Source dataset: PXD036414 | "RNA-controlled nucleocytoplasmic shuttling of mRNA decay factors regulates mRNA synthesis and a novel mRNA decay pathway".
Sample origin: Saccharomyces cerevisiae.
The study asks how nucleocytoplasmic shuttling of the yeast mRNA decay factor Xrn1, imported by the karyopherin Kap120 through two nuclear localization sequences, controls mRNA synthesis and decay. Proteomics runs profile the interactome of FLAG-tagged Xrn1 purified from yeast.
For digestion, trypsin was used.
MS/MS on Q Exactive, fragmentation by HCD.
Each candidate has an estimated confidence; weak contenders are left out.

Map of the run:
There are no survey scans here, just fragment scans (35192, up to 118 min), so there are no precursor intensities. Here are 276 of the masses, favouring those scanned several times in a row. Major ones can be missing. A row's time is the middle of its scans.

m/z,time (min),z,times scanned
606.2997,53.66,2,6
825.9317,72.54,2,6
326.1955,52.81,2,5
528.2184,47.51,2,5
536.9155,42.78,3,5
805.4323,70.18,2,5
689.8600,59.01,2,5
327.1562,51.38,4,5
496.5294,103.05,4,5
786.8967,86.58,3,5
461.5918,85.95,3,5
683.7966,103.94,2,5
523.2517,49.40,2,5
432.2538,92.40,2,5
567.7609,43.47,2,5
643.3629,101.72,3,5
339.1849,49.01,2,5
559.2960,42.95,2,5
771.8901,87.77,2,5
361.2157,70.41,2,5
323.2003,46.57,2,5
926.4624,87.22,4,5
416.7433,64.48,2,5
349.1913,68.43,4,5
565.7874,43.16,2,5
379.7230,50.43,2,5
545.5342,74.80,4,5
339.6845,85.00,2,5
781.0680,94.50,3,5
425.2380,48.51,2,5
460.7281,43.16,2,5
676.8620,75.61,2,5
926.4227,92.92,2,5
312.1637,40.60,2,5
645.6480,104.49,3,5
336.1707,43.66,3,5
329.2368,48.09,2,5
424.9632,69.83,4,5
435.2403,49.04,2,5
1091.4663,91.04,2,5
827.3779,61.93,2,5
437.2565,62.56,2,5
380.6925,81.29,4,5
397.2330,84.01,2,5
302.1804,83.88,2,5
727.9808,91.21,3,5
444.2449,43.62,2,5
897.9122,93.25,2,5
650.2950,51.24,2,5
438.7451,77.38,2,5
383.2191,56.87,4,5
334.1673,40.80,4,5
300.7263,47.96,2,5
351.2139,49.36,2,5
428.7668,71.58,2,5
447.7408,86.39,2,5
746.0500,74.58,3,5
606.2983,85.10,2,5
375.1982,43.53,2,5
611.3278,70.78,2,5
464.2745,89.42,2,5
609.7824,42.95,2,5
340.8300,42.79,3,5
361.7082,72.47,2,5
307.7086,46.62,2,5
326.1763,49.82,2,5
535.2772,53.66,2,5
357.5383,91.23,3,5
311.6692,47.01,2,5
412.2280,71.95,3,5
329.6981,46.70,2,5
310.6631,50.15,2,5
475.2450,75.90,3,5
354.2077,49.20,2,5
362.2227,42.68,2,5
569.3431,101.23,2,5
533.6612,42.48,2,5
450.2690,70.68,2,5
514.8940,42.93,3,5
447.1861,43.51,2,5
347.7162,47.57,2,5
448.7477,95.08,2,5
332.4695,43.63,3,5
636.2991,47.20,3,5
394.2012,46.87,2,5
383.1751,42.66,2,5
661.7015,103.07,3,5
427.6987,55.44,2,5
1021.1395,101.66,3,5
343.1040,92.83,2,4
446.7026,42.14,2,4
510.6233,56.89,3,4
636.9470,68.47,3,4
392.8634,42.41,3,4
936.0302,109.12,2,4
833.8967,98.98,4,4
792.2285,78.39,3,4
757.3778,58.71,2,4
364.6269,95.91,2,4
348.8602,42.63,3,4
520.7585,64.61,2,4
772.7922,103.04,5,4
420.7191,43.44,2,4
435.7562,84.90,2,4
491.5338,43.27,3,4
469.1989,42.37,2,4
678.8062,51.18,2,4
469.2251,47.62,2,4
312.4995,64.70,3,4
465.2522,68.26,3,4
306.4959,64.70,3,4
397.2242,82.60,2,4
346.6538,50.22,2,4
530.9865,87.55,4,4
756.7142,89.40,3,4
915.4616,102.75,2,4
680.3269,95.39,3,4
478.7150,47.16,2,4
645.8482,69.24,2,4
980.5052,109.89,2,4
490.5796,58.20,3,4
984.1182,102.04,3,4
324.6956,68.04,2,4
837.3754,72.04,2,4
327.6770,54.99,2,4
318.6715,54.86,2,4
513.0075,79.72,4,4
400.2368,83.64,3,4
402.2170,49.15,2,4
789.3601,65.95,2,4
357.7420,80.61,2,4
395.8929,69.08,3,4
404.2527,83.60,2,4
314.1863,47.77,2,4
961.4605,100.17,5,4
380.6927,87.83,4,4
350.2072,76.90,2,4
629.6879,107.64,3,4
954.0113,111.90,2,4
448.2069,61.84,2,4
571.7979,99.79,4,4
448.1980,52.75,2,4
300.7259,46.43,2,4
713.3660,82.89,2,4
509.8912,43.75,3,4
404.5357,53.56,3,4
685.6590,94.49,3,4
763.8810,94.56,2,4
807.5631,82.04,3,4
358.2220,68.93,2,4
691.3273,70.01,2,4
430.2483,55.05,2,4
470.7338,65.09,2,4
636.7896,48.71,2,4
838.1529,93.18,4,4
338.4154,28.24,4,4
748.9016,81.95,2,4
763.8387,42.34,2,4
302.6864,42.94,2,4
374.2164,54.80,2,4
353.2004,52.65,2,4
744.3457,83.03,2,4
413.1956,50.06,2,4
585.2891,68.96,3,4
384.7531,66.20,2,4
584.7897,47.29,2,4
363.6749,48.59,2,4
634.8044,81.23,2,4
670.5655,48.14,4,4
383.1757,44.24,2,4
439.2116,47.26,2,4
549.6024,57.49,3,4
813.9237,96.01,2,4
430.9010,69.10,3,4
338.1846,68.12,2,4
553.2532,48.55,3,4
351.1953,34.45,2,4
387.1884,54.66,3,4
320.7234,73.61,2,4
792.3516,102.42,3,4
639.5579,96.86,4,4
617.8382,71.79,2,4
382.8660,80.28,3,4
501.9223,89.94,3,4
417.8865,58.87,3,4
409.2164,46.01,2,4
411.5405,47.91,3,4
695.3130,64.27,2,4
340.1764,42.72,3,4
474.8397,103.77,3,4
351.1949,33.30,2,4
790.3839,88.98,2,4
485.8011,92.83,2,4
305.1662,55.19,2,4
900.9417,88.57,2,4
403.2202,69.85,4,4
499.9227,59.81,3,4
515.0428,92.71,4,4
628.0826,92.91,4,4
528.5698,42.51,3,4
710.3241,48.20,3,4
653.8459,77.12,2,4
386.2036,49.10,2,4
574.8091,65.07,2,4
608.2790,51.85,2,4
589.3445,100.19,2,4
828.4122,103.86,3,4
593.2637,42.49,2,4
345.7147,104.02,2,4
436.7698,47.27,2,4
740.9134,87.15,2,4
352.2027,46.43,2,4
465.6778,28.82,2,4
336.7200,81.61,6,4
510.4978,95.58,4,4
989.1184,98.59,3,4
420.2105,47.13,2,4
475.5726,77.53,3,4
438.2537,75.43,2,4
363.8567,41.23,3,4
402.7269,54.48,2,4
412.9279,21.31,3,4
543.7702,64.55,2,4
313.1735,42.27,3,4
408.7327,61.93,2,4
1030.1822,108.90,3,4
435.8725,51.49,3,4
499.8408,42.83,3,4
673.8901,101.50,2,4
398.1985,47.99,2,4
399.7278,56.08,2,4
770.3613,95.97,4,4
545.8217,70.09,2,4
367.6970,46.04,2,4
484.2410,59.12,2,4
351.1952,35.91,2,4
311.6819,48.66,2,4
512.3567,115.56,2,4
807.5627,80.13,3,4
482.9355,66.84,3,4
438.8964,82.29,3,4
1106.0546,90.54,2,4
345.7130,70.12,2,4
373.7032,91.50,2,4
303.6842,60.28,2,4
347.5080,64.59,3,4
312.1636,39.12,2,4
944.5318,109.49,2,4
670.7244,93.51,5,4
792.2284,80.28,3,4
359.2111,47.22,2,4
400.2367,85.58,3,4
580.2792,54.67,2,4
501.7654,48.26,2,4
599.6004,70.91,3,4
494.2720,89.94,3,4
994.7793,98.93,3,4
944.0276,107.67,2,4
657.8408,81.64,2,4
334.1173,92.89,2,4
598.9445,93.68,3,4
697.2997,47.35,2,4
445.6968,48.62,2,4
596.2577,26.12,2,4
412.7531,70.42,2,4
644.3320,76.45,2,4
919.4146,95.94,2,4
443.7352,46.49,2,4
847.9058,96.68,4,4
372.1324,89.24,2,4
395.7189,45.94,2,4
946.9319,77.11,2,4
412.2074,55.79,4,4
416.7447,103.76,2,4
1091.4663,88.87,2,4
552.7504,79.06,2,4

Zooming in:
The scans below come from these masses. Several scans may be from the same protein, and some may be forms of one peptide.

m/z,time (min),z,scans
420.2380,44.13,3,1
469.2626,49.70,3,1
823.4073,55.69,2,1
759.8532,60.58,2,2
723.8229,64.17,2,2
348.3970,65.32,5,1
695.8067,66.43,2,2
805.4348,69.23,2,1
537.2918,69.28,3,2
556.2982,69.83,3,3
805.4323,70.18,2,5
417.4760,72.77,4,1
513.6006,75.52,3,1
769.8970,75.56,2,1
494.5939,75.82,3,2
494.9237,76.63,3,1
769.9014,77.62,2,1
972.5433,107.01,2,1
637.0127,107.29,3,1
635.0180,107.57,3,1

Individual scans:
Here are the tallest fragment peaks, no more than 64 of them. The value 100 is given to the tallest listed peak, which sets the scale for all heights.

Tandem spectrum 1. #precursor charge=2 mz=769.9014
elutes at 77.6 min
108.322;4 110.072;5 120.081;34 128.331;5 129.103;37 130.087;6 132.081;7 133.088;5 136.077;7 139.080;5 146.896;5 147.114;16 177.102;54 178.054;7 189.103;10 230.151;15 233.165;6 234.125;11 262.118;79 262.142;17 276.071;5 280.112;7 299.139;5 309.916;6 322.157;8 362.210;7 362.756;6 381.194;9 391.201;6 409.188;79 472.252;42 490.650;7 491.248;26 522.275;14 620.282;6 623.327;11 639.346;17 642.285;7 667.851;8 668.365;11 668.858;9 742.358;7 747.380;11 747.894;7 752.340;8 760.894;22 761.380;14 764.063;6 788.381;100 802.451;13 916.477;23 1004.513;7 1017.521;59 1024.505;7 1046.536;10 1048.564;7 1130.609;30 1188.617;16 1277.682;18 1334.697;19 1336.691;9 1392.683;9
Putative peptide: [Carbamidomethyl]-FGFITKPAETQDK, probability 0.85 / anything else, probability 0.15
From: 5'-3' exoribonuclease 1 (XRN1, P22147)
Explained peaks:
147.11 y1 +K
262.14 y2 +D
491.25 y4 +TQ
620.28 y5 +E
788.38 y7 +PA
916.48 y8 +K
1017.52 y9 +T
1130.61 y10 +I
1277.68 y11 +F
639.35 y11²⁺
1334.70 y12 +G
667.85 y12²⁺
262.12 b2 +[Carbamidomethyl]-FG
409.19 b3 +F
522.28 b4 +I
623.33 b5 +T
1048.56 b9
1392.68 b12 +TQD
129.10 y1-H2O
130.09 y1-NH3
177.10 a1
234.13 a2
381.19 a3
760.89 p-H2O²⁺
761.38 p-NH3²⁺
230.15 TK internal
362.21 FIT internal
120.08 F immonium

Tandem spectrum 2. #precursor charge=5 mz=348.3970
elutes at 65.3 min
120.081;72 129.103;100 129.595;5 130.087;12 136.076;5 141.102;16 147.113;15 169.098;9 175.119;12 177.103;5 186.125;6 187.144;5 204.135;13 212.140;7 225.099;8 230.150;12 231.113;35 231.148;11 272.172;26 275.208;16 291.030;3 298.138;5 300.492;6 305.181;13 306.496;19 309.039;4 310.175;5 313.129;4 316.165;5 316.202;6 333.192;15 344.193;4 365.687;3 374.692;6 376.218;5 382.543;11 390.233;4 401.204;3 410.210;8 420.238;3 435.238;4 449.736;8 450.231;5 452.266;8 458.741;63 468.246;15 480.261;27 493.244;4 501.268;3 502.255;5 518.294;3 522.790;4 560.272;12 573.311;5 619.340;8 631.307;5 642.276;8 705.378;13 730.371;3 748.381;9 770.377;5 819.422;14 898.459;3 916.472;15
Putative peptide: KFGFITKPAETQDKK, probability 0.99
From: 5'-3' exoribonuclease 1 (XRN1, P22147)
Explained peaks:
147.11 y1 +K
275.21 y2 +K
390.23 y3 +D
518.29 y4 +Q
619.34 y5 +T
310.18 y5²⁺
748.38 y6 +E
374.69 y6²⁺
819.42 y7 +A
410.21 y7²⁺
916.47 y8 +P
458.74 y8²⁺
522.79 y9²⁺ +K
573.31 y10²⁺ +T
382.54 y10³⁺
420.24 y11³⁺ +I
333.19 b3 +KFG
480.26 b4 +F
129.10 y1-H2O
130.09 y1-NH3
129.60 y2-NH3²⁺
501.27 y4-NH3
730.37 y6-H2O
365.69 y6-H2O²⁺
898.46 y8-H2O
449.74 y8-H2O²⁺
450.23 y8-NH3²⁺
316.17 b3-NH3
452.27 a4
141.10 PA-CO internal
169.10 PA internal
212.14 TK-H2O internal
230.15 TK internal
298.14 PAE internal
642.28 PAETQD internal
120.08 F immonium

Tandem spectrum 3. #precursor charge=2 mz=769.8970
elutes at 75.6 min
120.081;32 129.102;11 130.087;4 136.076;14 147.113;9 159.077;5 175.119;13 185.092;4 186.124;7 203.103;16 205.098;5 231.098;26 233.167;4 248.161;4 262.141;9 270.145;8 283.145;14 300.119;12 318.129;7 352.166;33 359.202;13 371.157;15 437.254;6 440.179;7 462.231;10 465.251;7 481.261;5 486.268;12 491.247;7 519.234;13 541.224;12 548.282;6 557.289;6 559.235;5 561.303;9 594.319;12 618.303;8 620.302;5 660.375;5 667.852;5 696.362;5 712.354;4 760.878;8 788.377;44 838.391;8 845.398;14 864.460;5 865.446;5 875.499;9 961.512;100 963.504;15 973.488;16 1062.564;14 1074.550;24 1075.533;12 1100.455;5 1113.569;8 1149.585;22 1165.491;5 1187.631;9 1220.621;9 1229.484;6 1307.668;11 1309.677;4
The same precursor as scan 1, but 2 min earlier. A modification may sit on another residue here, which would move the fragments between the two sites. The peaks in common include scan 1's y1, y2, y4 and y7.
Putative peptide: FGFITK[Carbamidomethyl]PAETQDK, probability 0.70 / anything else, probability 0.30
From: 5'-3' exoribonuclease 1 (XRN1, P22147), if the peptide is right
Explained peaks:
147.11 y1 +K
262.14 y2 +D
491.25 y4 +TQ
788.38 y7 +PAE
973.49 y8 +K[Carbamidomethyl]
1074.55 y9 +T
1187.63 y10 +I
594.32 y10²⁺
667.85 y11²⁺ +F
696.36 y12²⁺ +G
205.10 b2 +FG
352.17 b3 +F
465.25 b4 +I
1149.59 b10
129.10 y1-H2O
130.09 y1-NH3
548.28 b5-H2O
437.25 a4
120.08 F immonium

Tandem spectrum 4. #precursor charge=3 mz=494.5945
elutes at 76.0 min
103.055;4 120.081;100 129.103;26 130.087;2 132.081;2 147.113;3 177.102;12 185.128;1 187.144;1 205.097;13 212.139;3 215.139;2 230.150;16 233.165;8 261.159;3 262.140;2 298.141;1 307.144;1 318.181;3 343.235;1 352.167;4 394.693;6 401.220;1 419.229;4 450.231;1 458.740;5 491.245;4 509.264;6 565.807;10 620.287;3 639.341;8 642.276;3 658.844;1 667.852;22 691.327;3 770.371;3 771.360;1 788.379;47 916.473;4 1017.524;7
Relative to scan 1, the neutral mass is about 57.03 Da lighter. Recurring here: scan 1's y2, y4, y5, y7, y8, y9, y11²⁺ and y12²⁺. Moved by the same mass: scan 1's b2 to 205.10, b3 to 352.17.
Putative peptide: FGFITKPAETQDK, probability 0.99
From: 5'-3' exoribonuclease 1 (XRN1, P22147)
Explained peaks:
147.11 y1 +K
262.14 y2 +D
491.25 y4 +TQ
620.29 y5 +E
691.33 y6 +A
788.38 y7 +P
394.69 y7²⁺
916.47 y8 +K
458.74 y8²⁺
1017.52 y9 +T
509.26 y9²⁺
565.81 y10²⁺ +I
639.34 y11²⁺ +F
667.85 y12²⁺ +G
205.10 b2 +FG
352.17 b3 +F
129.10 y1-H2O
130.09 y1-NH3
770.37 y7-H2O
771.36 y7-NH3
450.23 y8-NH3²⁺
658.84 y12-H2O²⁺
177.10 a2
187.14 IT-CO internal
212.14 TK-H2O internal
215.14 IT internal
230.15 TK internal
233.17 FI-CO internal
261.16 FI internal
298.14 PAE internal
318.18 GFI internal
343.24 ITK internal
419.23 GFIT internal
642.28 PAETQD internal
120.08 F immonium

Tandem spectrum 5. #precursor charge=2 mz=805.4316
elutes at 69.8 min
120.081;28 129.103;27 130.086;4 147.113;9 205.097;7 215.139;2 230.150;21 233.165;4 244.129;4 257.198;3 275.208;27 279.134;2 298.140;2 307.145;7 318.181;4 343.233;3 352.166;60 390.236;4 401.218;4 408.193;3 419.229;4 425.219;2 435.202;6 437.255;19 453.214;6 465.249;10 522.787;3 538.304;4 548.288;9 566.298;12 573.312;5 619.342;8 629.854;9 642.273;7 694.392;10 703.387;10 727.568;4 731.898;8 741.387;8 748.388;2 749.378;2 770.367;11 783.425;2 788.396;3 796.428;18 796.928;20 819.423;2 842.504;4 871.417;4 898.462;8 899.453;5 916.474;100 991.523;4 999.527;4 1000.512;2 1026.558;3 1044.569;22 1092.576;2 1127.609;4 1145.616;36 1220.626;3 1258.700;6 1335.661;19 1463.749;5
Against scan 1, this peptide measures about 71.06 Da heavier. The peaks in common include scan 1's y1. Moved by the same mass, divided by the ion's charge: that scan's b5 to 694.39 (b6 here), b12 to 1463.75 (b13 here), y12²⁺ to 703.39.
Putative peptide: FGFITKPAETQDKK, probability 0.99
From: 5'-3' exoribonuclease 1 (XRN1, P22147)
Explained peaks:
147.11 y1 +K
275.21 y2 +K
390.24 y3 +D
619.34 y5 +TQ
748.39 y6 +E
819.42 y7 +A
916.47 y8 +P
1044.57 y9 +K
522.79 y9²⁺
1145.62 y10 +T
573.31 y10²⁺
1258.70 y11 +I
629.85 y11²⁺
703.39 y12²⁺ +F
731.90 y13²⁺ +G
205.10 b2 +FG
352.17 b3 +F
465.25 b4 +I
566.30 b5 +T
694.39 b6 +K
991.52 b9 +PAE
1092.58 b10 +T
1220.63 b11 +Q
1335.66 b12 +D
1463.75 b13 +K
129.10 y1-H2O
130.09 y1-NH3
257.20 y2-H2O
898.46 y8-H2O
899.45 y8-NH3
1026.56 y9-H2O
1127.61 y10-H2O
548.29 b5-H2O
437.26 a4
538.30 a5
796.43 p-H2O²⁺
215.14 IT internal
230.15 TK internal
244.13 DK internal
298.14 PAE internal
318.18 GFI internal
343.23 ITK internal
419.23 GFIT internal
642.27 PAETQD internal
120.08 F immonium
796.93 p-H2O²⁺ M+1

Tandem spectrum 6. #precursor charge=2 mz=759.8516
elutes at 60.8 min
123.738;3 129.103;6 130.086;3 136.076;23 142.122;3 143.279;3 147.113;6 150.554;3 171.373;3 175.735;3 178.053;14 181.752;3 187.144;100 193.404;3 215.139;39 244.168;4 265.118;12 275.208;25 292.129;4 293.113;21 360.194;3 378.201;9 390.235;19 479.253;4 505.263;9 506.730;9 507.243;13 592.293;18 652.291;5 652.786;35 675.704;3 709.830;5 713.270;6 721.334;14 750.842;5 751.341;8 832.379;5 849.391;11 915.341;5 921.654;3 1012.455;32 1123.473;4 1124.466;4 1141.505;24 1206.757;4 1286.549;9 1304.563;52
Putative peptide: TIYEYQESN[Deamidated]DKK, probability 0.99
From: 5'-3' exoribonuclease 1 (XRN1, P22147)
Explained peaks:
147.11 y1 +K
275.21 y2 +K
390.24 y3 +D
505.26 y4 +N[Deamidated]
592.29 y5 +S
721.33 y6 +E
849.39 y7 +Q
1012.46 y8 +Y
506.73 y8²⁺
1141.51 y9 +E
1304.56 y10 +Y
652.79 y10²⁺
215.14 b2 +TI
378.20 b3 +Y
507.24 b4 +E
129.10 y1-H2O
130.09 y1-NH3
832.38 y7-NH3
1124.47 y9-NH3
1286.55 y10-H2O
360.19 b3-H2O
652.29 b5-H2O
187.14 a2
479.25 a4
750.84 p-H2O²⁺
751.34 p-NH3²⁺
265.12 YE-CO internal
292.13 YQ internal
293.11 YE internal
136.08 Y immonium

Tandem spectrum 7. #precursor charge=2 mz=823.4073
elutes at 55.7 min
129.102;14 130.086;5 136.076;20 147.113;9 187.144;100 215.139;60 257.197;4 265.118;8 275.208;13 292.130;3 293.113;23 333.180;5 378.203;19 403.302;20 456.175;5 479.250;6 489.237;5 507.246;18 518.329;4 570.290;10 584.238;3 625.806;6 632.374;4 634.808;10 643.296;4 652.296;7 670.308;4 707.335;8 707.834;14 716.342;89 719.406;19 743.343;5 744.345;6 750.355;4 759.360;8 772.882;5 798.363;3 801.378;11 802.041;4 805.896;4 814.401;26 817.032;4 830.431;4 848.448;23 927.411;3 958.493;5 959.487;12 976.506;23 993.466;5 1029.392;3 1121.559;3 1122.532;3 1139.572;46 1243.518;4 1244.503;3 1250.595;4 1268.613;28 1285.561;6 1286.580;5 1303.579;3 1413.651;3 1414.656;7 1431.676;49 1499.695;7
Relative to scan 6, this peptide measures about 127.11 Da heavier. Shared peaks include scan 6's b2, b3, b4, y1 and y2. Shifted by that mass: that scan's y4 to 632.37 (y5 here), y5 to 719.41 (y6 here), y6 to 848.45 (y7 here), y7 to 976.51 (y8 here), y8 to 1139.57 (y9 here).
Putative peptide: TIYEYQESNDKKK, probability 0.99
From: 5'-3' exoribonuclease 1 (XRN1, P22147)
Explained peaks:
147.11 y1 +K
275.21 y2 +K
403.30 y3 +K
518.33 y4 +D
632.37 y5 +N
719.41 y6 +S
848.45 y7 +E
976.51 y8 +Q
1139.57 y9 +Y
570.29 y9²⁺
1268.61 y10 +E
634.81 y10²⁺
1431.68 y11 +Y
716.34 y11²⁺
772.88 y12²⁺ +I
215.14 b2 +TI
378.20 b3 +Y
507.25 b4 +E
670.31 b5 +Y
798.36 b6 +Q
927.41 b7 +E
1243.52 b10 +SND
1499.70 b12 +KK
750.36 b12²⁺
129.10 y1-H2O
130.09 y1-NH3
257.20 y2-H2O
830.43 y7-H2O
958.49 y8-H2O
959.49 y8-NH3
1121.56 y9-H2O
1250.60 y10-H2O
625.81 y10-H2O²⁺
1414.66 y11-NH3
707.34 y11-H2O²⁺
707.83 y11-NH3²⁺
489.24 b4-H2O
652.30 b5-H2O
187.14 a2
479.25 a4
814.40 p-H2O²⁺
265.12 YE-CO internal
292.13 YQ internal
293.11 YE internal
456.18 YEY internal
584.24 YEYQ internal
136.08 Y immonium

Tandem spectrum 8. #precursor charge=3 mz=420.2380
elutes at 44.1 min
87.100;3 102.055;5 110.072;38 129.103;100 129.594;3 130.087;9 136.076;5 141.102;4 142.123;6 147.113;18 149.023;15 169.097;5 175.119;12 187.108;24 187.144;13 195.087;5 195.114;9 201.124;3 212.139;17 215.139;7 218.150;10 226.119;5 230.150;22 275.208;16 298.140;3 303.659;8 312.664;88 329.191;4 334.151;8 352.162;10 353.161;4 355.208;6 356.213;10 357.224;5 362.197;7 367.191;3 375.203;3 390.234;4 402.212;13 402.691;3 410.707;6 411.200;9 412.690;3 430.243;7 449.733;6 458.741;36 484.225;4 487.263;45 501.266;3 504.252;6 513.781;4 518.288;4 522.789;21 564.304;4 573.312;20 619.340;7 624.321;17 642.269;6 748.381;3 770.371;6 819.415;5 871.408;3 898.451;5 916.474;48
Compared with scan 5, the neutral mass is about 351.16 Da lighter. Shared peaks include that scan's y2, y3, y5, y6, y7, y8, y9²⁺ and y10²⁺. Shifted by that mass: scan 5's b5 to 215.14 (b2 here).
Putative peptide: ITKPAETQDKK, probability 0.99
From: 5'-3' exoribonuclease 1 (XRN1, P22147)
Explained peaks:
147.11 y1 +K
275.21 y2 +K
390.23 y3 +D
518.29 y4 +Q
619.34 y5 +T
748.38 y6 +E
819.42 y7 +A
916.47 y8 +P
458.74 y8²⁺
522.79 y9²⁺ +K
573.31 y10²⁺ +T
215.14 b2 +IT
129.10 y1-H2O
130.09 y1-NH3
129.59 y2-NH3²⁺
187.11 y3-NH3²⁺
501.27 y4-NH3
449.73 y8-H2O²⁺
513.78 y9-H2O²⁺
564.30 y10-H2O²⁺
187.14 a2
298.14 PAE internal
642.27 PAETQD internal
102.06 E immonium

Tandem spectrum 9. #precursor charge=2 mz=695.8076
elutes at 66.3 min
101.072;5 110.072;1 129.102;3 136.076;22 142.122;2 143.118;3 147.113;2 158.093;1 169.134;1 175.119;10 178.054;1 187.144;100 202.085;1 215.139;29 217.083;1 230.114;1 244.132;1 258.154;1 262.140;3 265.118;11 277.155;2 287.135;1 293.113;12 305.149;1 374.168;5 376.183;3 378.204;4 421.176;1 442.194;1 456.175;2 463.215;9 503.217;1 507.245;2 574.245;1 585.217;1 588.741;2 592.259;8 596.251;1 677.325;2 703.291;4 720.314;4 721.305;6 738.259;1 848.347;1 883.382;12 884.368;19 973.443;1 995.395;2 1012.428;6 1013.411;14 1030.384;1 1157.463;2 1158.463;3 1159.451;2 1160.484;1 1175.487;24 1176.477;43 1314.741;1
Relative to scan 6, this peptide measures about 128.09 Da lighter. Shared peaks include scan 6's b2, b3, b4 and y1. Shifted by that mass: that scan's y3 to 262.14 (y2 here), y7 to 721.31 (y6 here), y8 to 884.37 (y7 here), y9 to 1013.41 (y8 here), y10 to 1176.48 (y9 here).
Putative peptide: TIYEYQ[Deamidated]ESNDK, probability 0.95
From: 5'-3' exoribonuclease 1 (XRN1, P22147)
Explained peaks:
147.11 y1 +K
262.14 y2 +D
376.18 y3 +N
463.22 y4 +S
592.26 y5 +E
721.31 y6 +Q[Deamidated]
884.37 y7 +Y
1013.41 y8 +E
1176.48 y9 +Y
588.74 y9²⁺
215.14 b2 +TI
378.20 b3 +Y
507.25 b4 +E
129.10 y1-H2O
244.13 y2-H2O
574.25 y5-H2O
703.29 y6-H2O
995.40 y8-H2O
1158.46 y9-H2O
1159.45 y9-NH3
187.14 a2
217.08 ES internal
265.12 YE-CO internal
277.16 IY internal
293.11 YE internal
456.18 YEY internal
585.22 YEYQ[Deamidated] internal
136.08 Y immonium

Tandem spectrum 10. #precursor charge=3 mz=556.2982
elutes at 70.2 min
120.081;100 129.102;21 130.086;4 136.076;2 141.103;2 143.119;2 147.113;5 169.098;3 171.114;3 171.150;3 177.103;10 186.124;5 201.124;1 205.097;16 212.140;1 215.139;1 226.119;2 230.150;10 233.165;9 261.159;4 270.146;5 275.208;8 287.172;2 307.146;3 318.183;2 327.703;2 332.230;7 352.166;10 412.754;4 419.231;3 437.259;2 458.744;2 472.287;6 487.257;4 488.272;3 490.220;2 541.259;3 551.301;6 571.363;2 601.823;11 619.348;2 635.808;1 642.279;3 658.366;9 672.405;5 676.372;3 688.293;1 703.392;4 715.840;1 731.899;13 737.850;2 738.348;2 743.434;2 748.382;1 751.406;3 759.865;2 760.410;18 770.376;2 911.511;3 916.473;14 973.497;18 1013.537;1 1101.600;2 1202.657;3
Putative peptide: unknown

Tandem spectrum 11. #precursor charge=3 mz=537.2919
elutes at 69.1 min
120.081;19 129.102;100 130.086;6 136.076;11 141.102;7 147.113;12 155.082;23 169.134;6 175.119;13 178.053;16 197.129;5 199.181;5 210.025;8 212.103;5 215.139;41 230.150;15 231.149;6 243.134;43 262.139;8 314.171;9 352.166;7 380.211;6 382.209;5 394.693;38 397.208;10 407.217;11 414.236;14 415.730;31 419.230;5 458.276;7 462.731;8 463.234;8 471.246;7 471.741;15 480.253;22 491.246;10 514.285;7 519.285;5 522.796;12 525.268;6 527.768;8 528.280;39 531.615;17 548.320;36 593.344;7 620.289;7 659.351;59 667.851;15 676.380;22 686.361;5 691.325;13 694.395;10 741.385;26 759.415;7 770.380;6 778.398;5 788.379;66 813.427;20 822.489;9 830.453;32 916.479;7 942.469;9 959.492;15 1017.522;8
Compared with scan 1, the neutral mass is about 71.07 Da heavier. Recurring here: scan 1's y1, y2, y4, y5, y7, y8, y9 and y12²⁺. Moved by the same mass: that scan's b4 to 593.34 (b5 here), b5 to 694.40 (b6 here).
Putative peptide: KFGFITKPAETQDK, probability 0.99
From: 5'-3' exoribonuclease 1 (XRN1, P22147)
Explained peaks:
147.11 y1 +K
262.14 y2 +D
491.25 y4 +TQ
620.29 y5 +E
691.33 y6 +A
788.38 y7 +P
394.69 y7²⁺
916.48 y8 +K
1017.52 y9 +T
667.85 y12²⁺ +GFI
741.39 y13²⁺ +F
593.34 b5
694.40 b6 +T
822.49 b7 +K
129.10 y1-H2O
130.09 y1-NH3
463.23 b4-NH3
676.38 b6-H2O
531.62 p-NH3³⁺
352.17 FGF internal
419.23 GFIT internal
120.08 F immonium

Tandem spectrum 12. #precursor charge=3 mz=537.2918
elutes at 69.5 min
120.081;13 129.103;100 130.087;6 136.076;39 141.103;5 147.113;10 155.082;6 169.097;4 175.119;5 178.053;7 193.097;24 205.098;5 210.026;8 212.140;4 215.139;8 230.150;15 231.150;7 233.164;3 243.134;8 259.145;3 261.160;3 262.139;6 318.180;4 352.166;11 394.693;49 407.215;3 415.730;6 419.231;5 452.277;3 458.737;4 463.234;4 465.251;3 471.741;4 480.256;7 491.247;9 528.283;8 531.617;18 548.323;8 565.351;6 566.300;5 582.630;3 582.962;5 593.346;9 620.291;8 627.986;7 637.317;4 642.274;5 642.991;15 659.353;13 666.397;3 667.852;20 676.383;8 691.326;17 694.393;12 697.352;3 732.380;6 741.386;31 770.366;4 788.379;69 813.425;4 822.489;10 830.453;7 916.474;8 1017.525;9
Same precursor as scan 11 and at about the same time. Recurring here: that scan's y5, y6, y7, y7²⁺, y8, y9, y12²⁺ and y13²⁺.
Putative peptide: KFGFITKPAETQDK, probability 0.99
From: 5'-3' exoribonuclease 1 (XRN1, P22147)
Explained peaks:
147.11 y1 +K
262.14 y2 +D
491.25 y4 +TQ
620.29 y5 +E
691.33 y6 +A
788.38 y7 +P
394.69 y7²⁺
916.47 y8 +K
458.74 y8²⁺
1017.53 y9 +T
667.85 y12²⁺ +GFI
741.39 y13²⁺ +F
480.26 b4
593.35 b5 +I
694.39 b6 +T
822.49 b7 +K
732.38 b13²⁺
129.10 y1-H2O
130.09 y1-NH3
770.37 y7-H2O
259.15 b2-NH3
463.23 b4-NH3
676.38 b6-H2O
565.35 a5
666.40 a6
531.62 p-NH3³⁺
141.10 PA-CO internal
169.10 PA internal
205.10 FG internal
212.14 TK-H2O internal
215.14 IT internal
230.15 TK internal
233.16 FI-CO internal
261.16 FI internal
318.18 GFI internal
352.17 FGF internal
419.23 GFIT internal
465.25 FGFI internal
642.27 PAETQD internal
120.08 F immonium

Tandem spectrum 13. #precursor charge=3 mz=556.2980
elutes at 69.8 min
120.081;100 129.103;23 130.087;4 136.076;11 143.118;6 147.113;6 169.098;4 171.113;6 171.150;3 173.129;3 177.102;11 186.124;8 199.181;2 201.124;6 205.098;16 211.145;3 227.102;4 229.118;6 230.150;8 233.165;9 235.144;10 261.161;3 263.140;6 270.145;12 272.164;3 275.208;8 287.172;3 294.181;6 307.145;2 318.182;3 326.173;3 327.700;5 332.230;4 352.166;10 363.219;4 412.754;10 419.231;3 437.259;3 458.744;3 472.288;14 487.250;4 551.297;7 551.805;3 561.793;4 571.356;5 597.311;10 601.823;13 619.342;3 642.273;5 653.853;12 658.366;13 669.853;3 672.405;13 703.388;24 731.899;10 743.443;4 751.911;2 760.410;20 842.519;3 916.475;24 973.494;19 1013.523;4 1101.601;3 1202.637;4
Putative peptide: FGFITK[Carbamidomethyl]PAETQDKK, probability 0.35 / FGFITKPAE[Carbamidomethyl]TQDKK, probability 0.30 / anything else, probability 0.35
Too few site-determining ions to place the modification firmly.
From: 5'-3' exoribonuclease 1 (XRN1, P22147), if the peptide is right
Explained peaks under the best match:
147.11 y1 +K
275.21 y2 +K
619.34 y5 +TQD
916.48 y8 +PAE
458.74 y8²⁺
1101.60 y9 +K[Carbamidomethyl]
551.30 y9²⁺
1202.64 y10 +T
601.82 y10²⁺
658.37 y11²⁺ +I
731.90 y12²⁺ +F
760.41 y13²⁺ +G
205.10 b2 +FG
352.17 b3 +F
129.10 y1-H2O
130.09 y1-NH3
177.10 a2
169.10 PA internal
233.17 FI-CO internal
261.16 FI internal
287.17 TK[Carbamidomethyl] internal
318.18 GFI internal
419.23 GFIT internal
642.27 PAETQD internal
120.08 F immonium

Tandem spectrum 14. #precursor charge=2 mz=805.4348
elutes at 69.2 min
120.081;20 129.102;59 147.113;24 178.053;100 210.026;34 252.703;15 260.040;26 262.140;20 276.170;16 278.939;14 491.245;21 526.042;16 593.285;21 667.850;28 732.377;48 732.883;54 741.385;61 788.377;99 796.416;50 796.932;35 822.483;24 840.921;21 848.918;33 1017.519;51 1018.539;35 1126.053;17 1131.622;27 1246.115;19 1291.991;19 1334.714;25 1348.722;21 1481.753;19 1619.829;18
The same neutral mass as scan 11, in a different charge state and at about the same time. Shared peaks include scan 11's b7, y1, y2, y4, y7, y9, y12²⁺ and y13²⁺.
Putative peptide: KFGFITKPAETQDK, probability 0.99
From: 5'-3' exoribonuclease 1 (XRN1, P22147)
Explained peaks:
147.11 y1 +K
262.14 y2 +D
491.25 y4 +TQ
788.38 y7 +PAE
1017.52 y9 +TK
667.85 y12²⁺ +GFI
1481.75 y13 +F
741.39 y13²⁺
276.17 b2 +KF
822.48 b7
1348.72 b12
732.38 b13²⁺ +D
129.10 y1-H2O
120.08 F immonium
732.88 b13²⁺ M+1

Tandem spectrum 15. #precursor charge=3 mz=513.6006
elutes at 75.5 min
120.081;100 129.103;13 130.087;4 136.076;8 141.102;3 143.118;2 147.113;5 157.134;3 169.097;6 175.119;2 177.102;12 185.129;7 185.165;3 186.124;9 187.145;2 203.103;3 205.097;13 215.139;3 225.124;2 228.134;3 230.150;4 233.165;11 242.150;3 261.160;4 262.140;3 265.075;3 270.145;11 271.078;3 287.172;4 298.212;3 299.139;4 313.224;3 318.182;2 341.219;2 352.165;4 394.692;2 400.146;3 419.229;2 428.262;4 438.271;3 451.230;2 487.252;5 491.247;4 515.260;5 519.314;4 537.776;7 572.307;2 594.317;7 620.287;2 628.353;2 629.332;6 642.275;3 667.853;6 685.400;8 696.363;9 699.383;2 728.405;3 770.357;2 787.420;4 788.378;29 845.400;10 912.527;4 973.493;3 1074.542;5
Same neutral mass as scan 1, at another charge, but 2 min earlier. A modification may sit on another residue here, which would move the fragments between the two sites. Shared peaks include that scan's y1, y2, y4, y5 and y7.
Putative peptide: FGFITK[Carbamidomethyl]PAETQDK, probability 0.90
From: 5'-3' exoribonuclease 1 (XRN1, P22147)
Explained peaks:
147.11 y1 +K
262.14 y2 +D
491.25 y4 +TQ
620.29 y5 +E
788.38 y7 +PA
394.69 y7²⁺
973.49 y8 +K[Carbamidomethyl]
487.25 y8²⁺
1074.54 y9 +T
537.78 y9²⁺
594.32 y10²⁺ +I
667.85 y11²⁺ +F
696.36 y12²⁺ +G
205.10 b2 +FG
352.17 b3 +F
129.10 y1-H2O
130.09 y1-NH3
177.10 a2
141.10 PA-CO internal
169.10 PA internal
187.15 IT-CO internal
215.14 IT internal
233.17 FI-CO internal
261.16 FI internal
287.17 TK[Carbamidomethyl] internal
318.18 GFI internal
419.23 GFIT internal
642.28 PAETQD internal
120.08 F immonium

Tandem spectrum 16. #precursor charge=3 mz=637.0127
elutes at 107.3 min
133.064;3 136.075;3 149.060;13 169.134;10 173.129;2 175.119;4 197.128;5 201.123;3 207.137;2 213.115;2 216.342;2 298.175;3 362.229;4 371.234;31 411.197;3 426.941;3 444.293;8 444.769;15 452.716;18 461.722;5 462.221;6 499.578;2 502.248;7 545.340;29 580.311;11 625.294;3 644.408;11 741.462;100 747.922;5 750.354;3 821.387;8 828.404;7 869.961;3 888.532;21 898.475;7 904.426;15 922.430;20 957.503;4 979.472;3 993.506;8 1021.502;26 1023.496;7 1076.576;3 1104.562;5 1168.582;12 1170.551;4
Putative peptide: IGPM[Oxidation]EAIATVFPVTGLVR with a sodium ion in place of a proton (+21.982 Da); the site is not settled, probability 0.90
From: 5'-3' exoribonuclease 1 (XRN1, P22147)
Explained peaks:
175.12 y1 +R
444.29 y4 +GLV
545.34 y5 +T
644.41 y6 +V
741.46 y7 +P
371.23 y7²⁺
888.53 y8 +F
444.77 y8²⁺
747.92 y14²⁺
869.96 y16²⁺ +PM[Oxidation]
580.31 y16³⁺
898.48 y17²⁺ +G
750.35 b7
821.39 b8 +A
922.43 b9 +T
1021.50 b10 +V
1168.58 b11 +F
362.23 y7-H2O²⁺
904.43 b9-H2O
957.50 b10-CH4SO
993.51 a10
169.13 PV-CO internal
173.13 TV-CO internal
197.13 PV internal
201.12 TV internal
298.18 PVT internal

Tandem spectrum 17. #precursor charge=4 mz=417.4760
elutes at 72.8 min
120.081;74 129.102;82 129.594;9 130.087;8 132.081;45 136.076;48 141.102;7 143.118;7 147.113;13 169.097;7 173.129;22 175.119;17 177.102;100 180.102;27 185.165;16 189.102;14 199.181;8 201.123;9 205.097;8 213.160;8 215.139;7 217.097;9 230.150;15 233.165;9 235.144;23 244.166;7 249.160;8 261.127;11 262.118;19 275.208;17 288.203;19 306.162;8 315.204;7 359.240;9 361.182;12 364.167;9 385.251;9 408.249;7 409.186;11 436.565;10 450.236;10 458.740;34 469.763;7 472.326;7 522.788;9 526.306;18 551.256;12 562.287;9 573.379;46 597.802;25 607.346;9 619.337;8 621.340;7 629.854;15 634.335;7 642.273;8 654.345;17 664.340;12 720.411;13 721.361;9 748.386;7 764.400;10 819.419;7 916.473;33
Relative to scan 5, the neutral mass is about 57.03 Da heavier. Shared peaks include scan 5's y1, y2, y5, y6, y7, y8, y9²⁺ and y11²⁺. Shifted by that mass: that scan's b2 to 262.12, b3 to 409.19.
Putative peptide: [Carbamidomethyl]-FGFITKPAETQDKK, probability 0.80 / anything else, probability 0.20
From: 5'-3' exoribonuclease 1 (XRN1, P22147), if the peptide is right
Explained peaks:
147.11 y1 +K
275.21 y2 +K
619.34 y5 +TQD
748.39 y6 +E
819.42 y7 +A
916.47 y8 +P
458.74 y8²⁺
306.16 y8³⁺
522.79 y9²⁺ +K
629.85 y11²⁺ +IT
205.10 b1 +[Carbamidomethyl]-F
262.12 b2 +G
409.19 b3 +F
129.10 y1-H2O
130.09 y1-NH3
129.59 y2-NH3²⁺
621.34 y11-NH3²⁺
177.10 a1
642.27 PAETQD internal
120.08 F immonium

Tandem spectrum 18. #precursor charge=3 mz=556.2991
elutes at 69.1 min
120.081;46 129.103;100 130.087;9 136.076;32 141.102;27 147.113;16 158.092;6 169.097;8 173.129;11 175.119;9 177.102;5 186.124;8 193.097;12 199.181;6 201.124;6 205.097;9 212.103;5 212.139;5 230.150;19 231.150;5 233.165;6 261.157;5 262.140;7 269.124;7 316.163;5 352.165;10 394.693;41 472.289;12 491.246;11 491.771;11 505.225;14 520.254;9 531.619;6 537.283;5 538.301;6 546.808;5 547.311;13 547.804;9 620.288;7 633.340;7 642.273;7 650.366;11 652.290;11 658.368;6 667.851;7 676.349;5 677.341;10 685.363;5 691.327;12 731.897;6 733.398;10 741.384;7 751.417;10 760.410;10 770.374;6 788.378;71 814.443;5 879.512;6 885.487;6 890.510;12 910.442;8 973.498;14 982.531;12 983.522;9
Against scan 14, this peptide measures about 57.02 Da heavier. Shared peaks include that scan's y1, y2, y4, y7, y12²⁺ and y13²⁺. Moved by the same mass: that scan's b7 to 879.51.
Putative peptide: K[Carbamidomethyl]FGFITKPAETQDK, probability 0.50 / [Carbamidomethyl]-KFGFITKPAETQDK, probability 0.35
Too few site-determining ions to place the modification firmly.
From: 5'-3' exoribonuclease 1 (XRN1, P22147)
Explained peaks under the best match:
147.11 y1 +K
262.14 y2 +D
491.25 y4 +TQ
620.29 y5 +E
691.33 y6 +A
788.38 y7 +P
394.69 y7²⁺
667.85 y12²⁺
741.38 y13²⁺ +F
537.28 b4
650.37 b5 +I
751.42 b6 +T
879.51 b7 +K
129.10 y1-H2O
130.09 y1-NH3
770.37 y7-H2O
316.16 b2-NH3
158.09 b2-H2O²⁺
520.25 b4-NH3
633.34 b5-NH3
733.40 b6-H2O
352.17 FGF internal
642.27 PAETQD internal
120.08 F immonium

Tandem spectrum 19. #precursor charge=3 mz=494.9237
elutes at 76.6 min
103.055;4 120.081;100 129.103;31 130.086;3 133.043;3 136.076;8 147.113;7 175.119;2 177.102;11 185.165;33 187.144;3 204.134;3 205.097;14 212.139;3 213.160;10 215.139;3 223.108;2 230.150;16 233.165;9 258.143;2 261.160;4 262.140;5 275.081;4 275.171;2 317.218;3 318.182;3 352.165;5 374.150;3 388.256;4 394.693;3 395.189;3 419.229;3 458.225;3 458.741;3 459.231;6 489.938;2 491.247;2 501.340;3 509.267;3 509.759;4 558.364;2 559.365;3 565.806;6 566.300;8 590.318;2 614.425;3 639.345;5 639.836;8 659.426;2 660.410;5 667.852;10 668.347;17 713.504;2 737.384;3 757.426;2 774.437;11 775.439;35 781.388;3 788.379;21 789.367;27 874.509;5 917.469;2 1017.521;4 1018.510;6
Putative peptide: FGFITKPAETQDK selected as M+1, probability 0.75 / FGFITKPAETQ[Deamidated]DK, probability 0.05 / anything else, probability 0.20
A deamidated peptide is hard to tell from a heavier isotope of the unmodified one.
From: 5'-3' exoribonuclease 1 (XRN1, P22147)
Explained peaks under the best match:
147.11 y1 +K
262.14 y2 +D
491.25 y4 +TQ
788.38 y7 +PAE
394.69 y7²⁺
458.74 y8²⁺ +K
1017.52 y9 +T
509.27 y9²⁺
565.81 y10²⁺ +I
639.35 y11²⁺ +F
667.85 y12²⁺ +G
205.10 b2 +FG
352.17 b3 +F
566.30 b5 +IT
129.10 y1-H2O
130.09 y1-NH3
177.10 a2
318.18 GFI internal
419.23 GFIT internal
120.08 F immonium

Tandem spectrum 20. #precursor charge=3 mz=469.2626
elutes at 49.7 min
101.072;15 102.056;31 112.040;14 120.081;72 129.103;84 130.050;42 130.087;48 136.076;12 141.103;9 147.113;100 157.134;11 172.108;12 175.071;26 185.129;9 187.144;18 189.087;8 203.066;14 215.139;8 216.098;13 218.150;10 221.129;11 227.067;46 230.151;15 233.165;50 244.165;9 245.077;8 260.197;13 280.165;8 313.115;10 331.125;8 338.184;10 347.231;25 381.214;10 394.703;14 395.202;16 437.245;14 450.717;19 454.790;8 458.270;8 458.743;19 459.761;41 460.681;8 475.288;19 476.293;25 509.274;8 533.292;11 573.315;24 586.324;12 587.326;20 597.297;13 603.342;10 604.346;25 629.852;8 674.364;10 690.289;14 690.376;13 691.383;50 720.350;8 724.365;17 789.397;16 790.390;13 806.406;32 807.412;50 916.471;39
Compared with scan 8, the neutral mass is about 147.07 Da heavier. The peaks in common include scan 8's y1, y8, y8²⁺ and y10²⁺.
Putative peptide: FITKPAETQDKK, probability 0.90
From: 5'-3' exoribonuclease 1 (XRN1, P22147)
Explained peaks:
147.11 y1 +K
916.47 y8
458.74 y8²⁺
573.32 y10²⁺ +TK
629.85 y11²⁺ +I
129.10 y1-H2O
130.09 y1-NH3
233.17 a2
101.07 Q immonium
102.06 E immonium
120.08 F immonium

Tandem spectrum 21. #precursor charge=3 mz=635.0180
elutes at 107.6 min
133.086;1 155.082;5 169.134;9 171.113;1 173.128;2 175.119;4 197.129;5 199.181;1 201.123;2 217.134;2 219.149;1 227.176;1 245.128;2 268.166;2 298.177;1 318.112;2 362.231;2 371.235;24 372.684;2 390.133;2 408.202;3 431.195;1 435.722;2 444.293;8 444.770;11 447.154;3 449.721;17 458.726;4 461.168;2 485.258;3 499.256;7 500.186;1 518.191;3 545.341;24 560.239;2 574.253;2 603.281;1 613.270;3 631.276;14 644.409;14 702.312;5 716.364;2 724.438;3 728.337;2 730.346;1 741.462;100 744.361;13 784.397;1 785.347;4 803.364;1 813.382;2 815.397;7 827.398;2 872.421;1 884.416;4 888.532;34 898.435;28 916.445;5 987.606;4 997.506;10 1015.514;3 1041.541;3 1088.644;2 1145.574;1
Relative to scan 16, this peptide measures about 5.98 Da lighter. Recurring here: scan 16's y1, y4, y5, y6, y7, y7²⁺, y8 and y8²⁺. Moved by the same mass: scan 16's b7 to 744.36, b8 to 815.40, b9 to 916.45, b10 to 1015.51.
Putative peptide: IGPM[Dioxidation]EAIATVFPVTGLVR, probability 0.90
From: 5'-3' exoribonuclease 1 (XRN1, P22147)
Explained peaks:
175.12 y1 +R
444.29 y4 +GLV
545.34 y5 +T
644.41 y6 +V
741.46 y7 +P
371.24 y7²⁺
888.53 y8 +F
444.77 y8²⁺
987.61 y9 +V
1088.64 y10 +T
171.11 b2 +IG
268.17 b3 +P
431.20 b4 +M[Dioxidation]
560.24 b5 +E
631.28 b6 +A
744.36 b7 +I
815.40 b8 +A
916.45 b9 +T
1015.51 b10 +V
724.44 y7-NH3
362.23 y7-H2O²⁺
613.27 b6-H2O
898.44 b9-H2O
997.51 b10-H2O
603.28 a6
716.36 a7
155.08 GP internal
169.13 PV-CO internal
173.13 TV-CO internal
197.13 PV internal
201.12 TV internal
217.13 FP-CO internal
245.13 FP internal
298.18 PVT internal
318.11 GPM[Dioxidation] internal
390.13 PM[Dioxidation]E internal
447.15 GPM[Dioxidation]E internal
461.17 PM[Dioxidation]EA internal
574.25 PM[Dioxidation]EAI internal

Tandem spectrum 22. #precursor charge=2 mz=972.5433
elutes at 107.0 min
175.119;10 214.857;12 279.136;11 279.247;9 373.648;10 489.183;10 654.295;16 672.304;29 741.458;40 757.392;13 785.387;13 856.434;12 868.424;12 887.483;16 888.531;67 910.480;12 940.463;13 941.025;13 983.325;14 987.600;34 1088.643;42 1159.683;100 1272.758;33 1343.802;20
Putative peptide: IGPM[Oxidation]E[Carbamidomethyl]AIATVFPVTGLVR, probability 0.20 / [Carbamidomethyl]-IGPM[Oxidation]EAIATVFPVTGLVR, probability 0.15 / anything else, probability 0.65
Too few site-determining ions to place the modification firmly.
From: 5'-3' exoribonuclease 1 (XRN1, P22147), if the peptide is right
Explained peaks under the best match:
175.12 y1 +R
741.46 y7
888.53 y8 +F
987.60 y9 +V
1088.64 y10 +T
1159.68 y11 +A
1272.76 y12 +I
1343.80 y13 +A
887.48 y16²⁺ +PM[Oxidation]E[Carbamidomethyl]
672.30 b6
785.39 b7 +I
654.30 b6-H2O
757.39 a7

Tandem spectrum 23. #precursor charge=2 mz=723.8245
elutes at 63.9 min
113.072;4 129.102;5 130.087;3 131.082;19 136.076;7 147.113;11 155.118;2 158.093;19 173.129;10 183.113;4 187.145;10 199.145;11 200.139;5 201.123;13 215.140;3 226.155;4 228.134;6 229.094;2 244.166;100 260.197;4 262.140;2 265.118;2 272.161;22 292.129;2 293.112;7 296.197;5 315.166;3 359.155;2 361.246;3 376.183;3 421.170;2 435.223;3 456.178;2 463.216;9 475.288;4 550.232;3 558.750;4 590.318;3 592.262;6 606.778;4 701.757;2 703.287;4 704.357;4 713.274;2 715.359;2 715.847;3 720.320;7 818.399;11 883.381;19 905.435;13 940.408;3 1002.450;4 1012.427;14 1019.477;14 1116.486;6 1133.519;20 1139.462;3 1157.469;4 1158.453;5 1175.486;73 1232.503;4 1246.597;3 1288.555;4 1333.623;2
Putative peptide: [Carbamidomethyl]-TIYEYQESNDK, probability 0.45 / anything else, probability 0.55
From: 5'-3' exoribonuclease 1 (XRN1, P22147), if the peptide is right
Explained peaks:
147.11 y1 +K
262.14 y2 +D
376.18 y3 +N
463.22 y4 +S
592.26 y5 +E
720.32 y6 +Q
883.38 y7 +Y
1012.43 y8 +E
1175.49 y9 +Y
272.16 b2 +[Carbamidomethyl]-TI
435.22 b3 +Y
129.10 y1-H2O
130.09 y1-NH3
359.16 y3-NH3
703.29 y6-NH3
1157.47 y9-H2O
1158.45 y9-NH3
131.08 a1
244.17 a2
265.12 YE-CO internal
292.13 YQ internal
293.11 YE internal
421.17 EYQ internal
456.18 YEY internal
136.08 Y immonium

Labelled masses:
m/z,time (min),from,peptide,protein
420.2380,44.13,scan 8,ITKPAETQDKK,XRN1
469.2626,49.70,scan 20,FITKPAETQDKK,XRN1
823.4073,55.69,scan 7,TIYEYQESNDKKK,XRN1
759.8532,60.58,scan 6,TIYEYQESN[Deamidated]DKK,XRN1
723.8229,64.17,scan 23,[Carbamidomethyl]-TIYEYQESNDK (only a guess),"XRN1, if the peptide is right"
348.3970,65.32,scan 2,KFGFITKPAETQDKK,XRN1
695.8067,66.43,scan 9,TIYEYQ[Deamidated]ESNDK,XRN1
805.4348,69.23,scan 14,KFGFITKPAETQDK,XRN1
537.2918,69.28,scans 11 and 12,KFGFITKPAETQDK,XRN1
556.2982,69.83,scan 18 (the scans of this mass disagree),K[Carbamidomethyl]FGFITKPAETQDK (site uncertain),XRN1
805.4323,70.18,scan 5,FGFITKPAETQDKK,XRN1
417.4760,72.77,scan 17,[Carbamidomethyl]-FGFITKPAETQDKK (uncertain),"XRN1, if the peptide is right"
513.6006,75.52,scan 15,FGFITK[Carbamidomethyl]PAETQDK,XRN1
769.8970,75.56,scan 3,FGFITK[Carbamidomethyl]PAETQDK (uncertain),"XRN1, if the peptide is right"
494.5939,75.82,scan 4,FGFITKPAETQDK,XRN1
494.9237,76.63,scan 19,FGFITKPAETQDK selected as M+1 (uncertain),XRN1
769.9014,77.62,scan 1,[Carbamidomethyl]-FGFITKPAETQDK,XRN1
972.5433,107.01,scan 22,IGPM[Oxidation]E[Carbamidomethyl]AIATVFPVTGLVR (only a guess),"XRN1, if the peptide is right"
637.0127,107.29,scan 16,IGPM[Oxidation]EAIATVFPVTGLVR with a sodium ion in place of a proton (+21.982 Da); the site is not settled,XRN1
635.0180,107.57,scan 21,IGPM[Dioxidation]EAIATVFPVTGLVR,XRN1

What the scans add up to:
- Scans 1, 2, 4, 5, 6, 7, 8, 9, 11, 12, 14, 15, 16, 18, 19, 20 and 21: 10 peptides of 5'-3' exoribonuclease 1 (XRN1, P22147). These scans cover residues 814-840 and 861-878 of its 1528 residues. Scans 3, 13, 17, 22 and 23 may belong here too.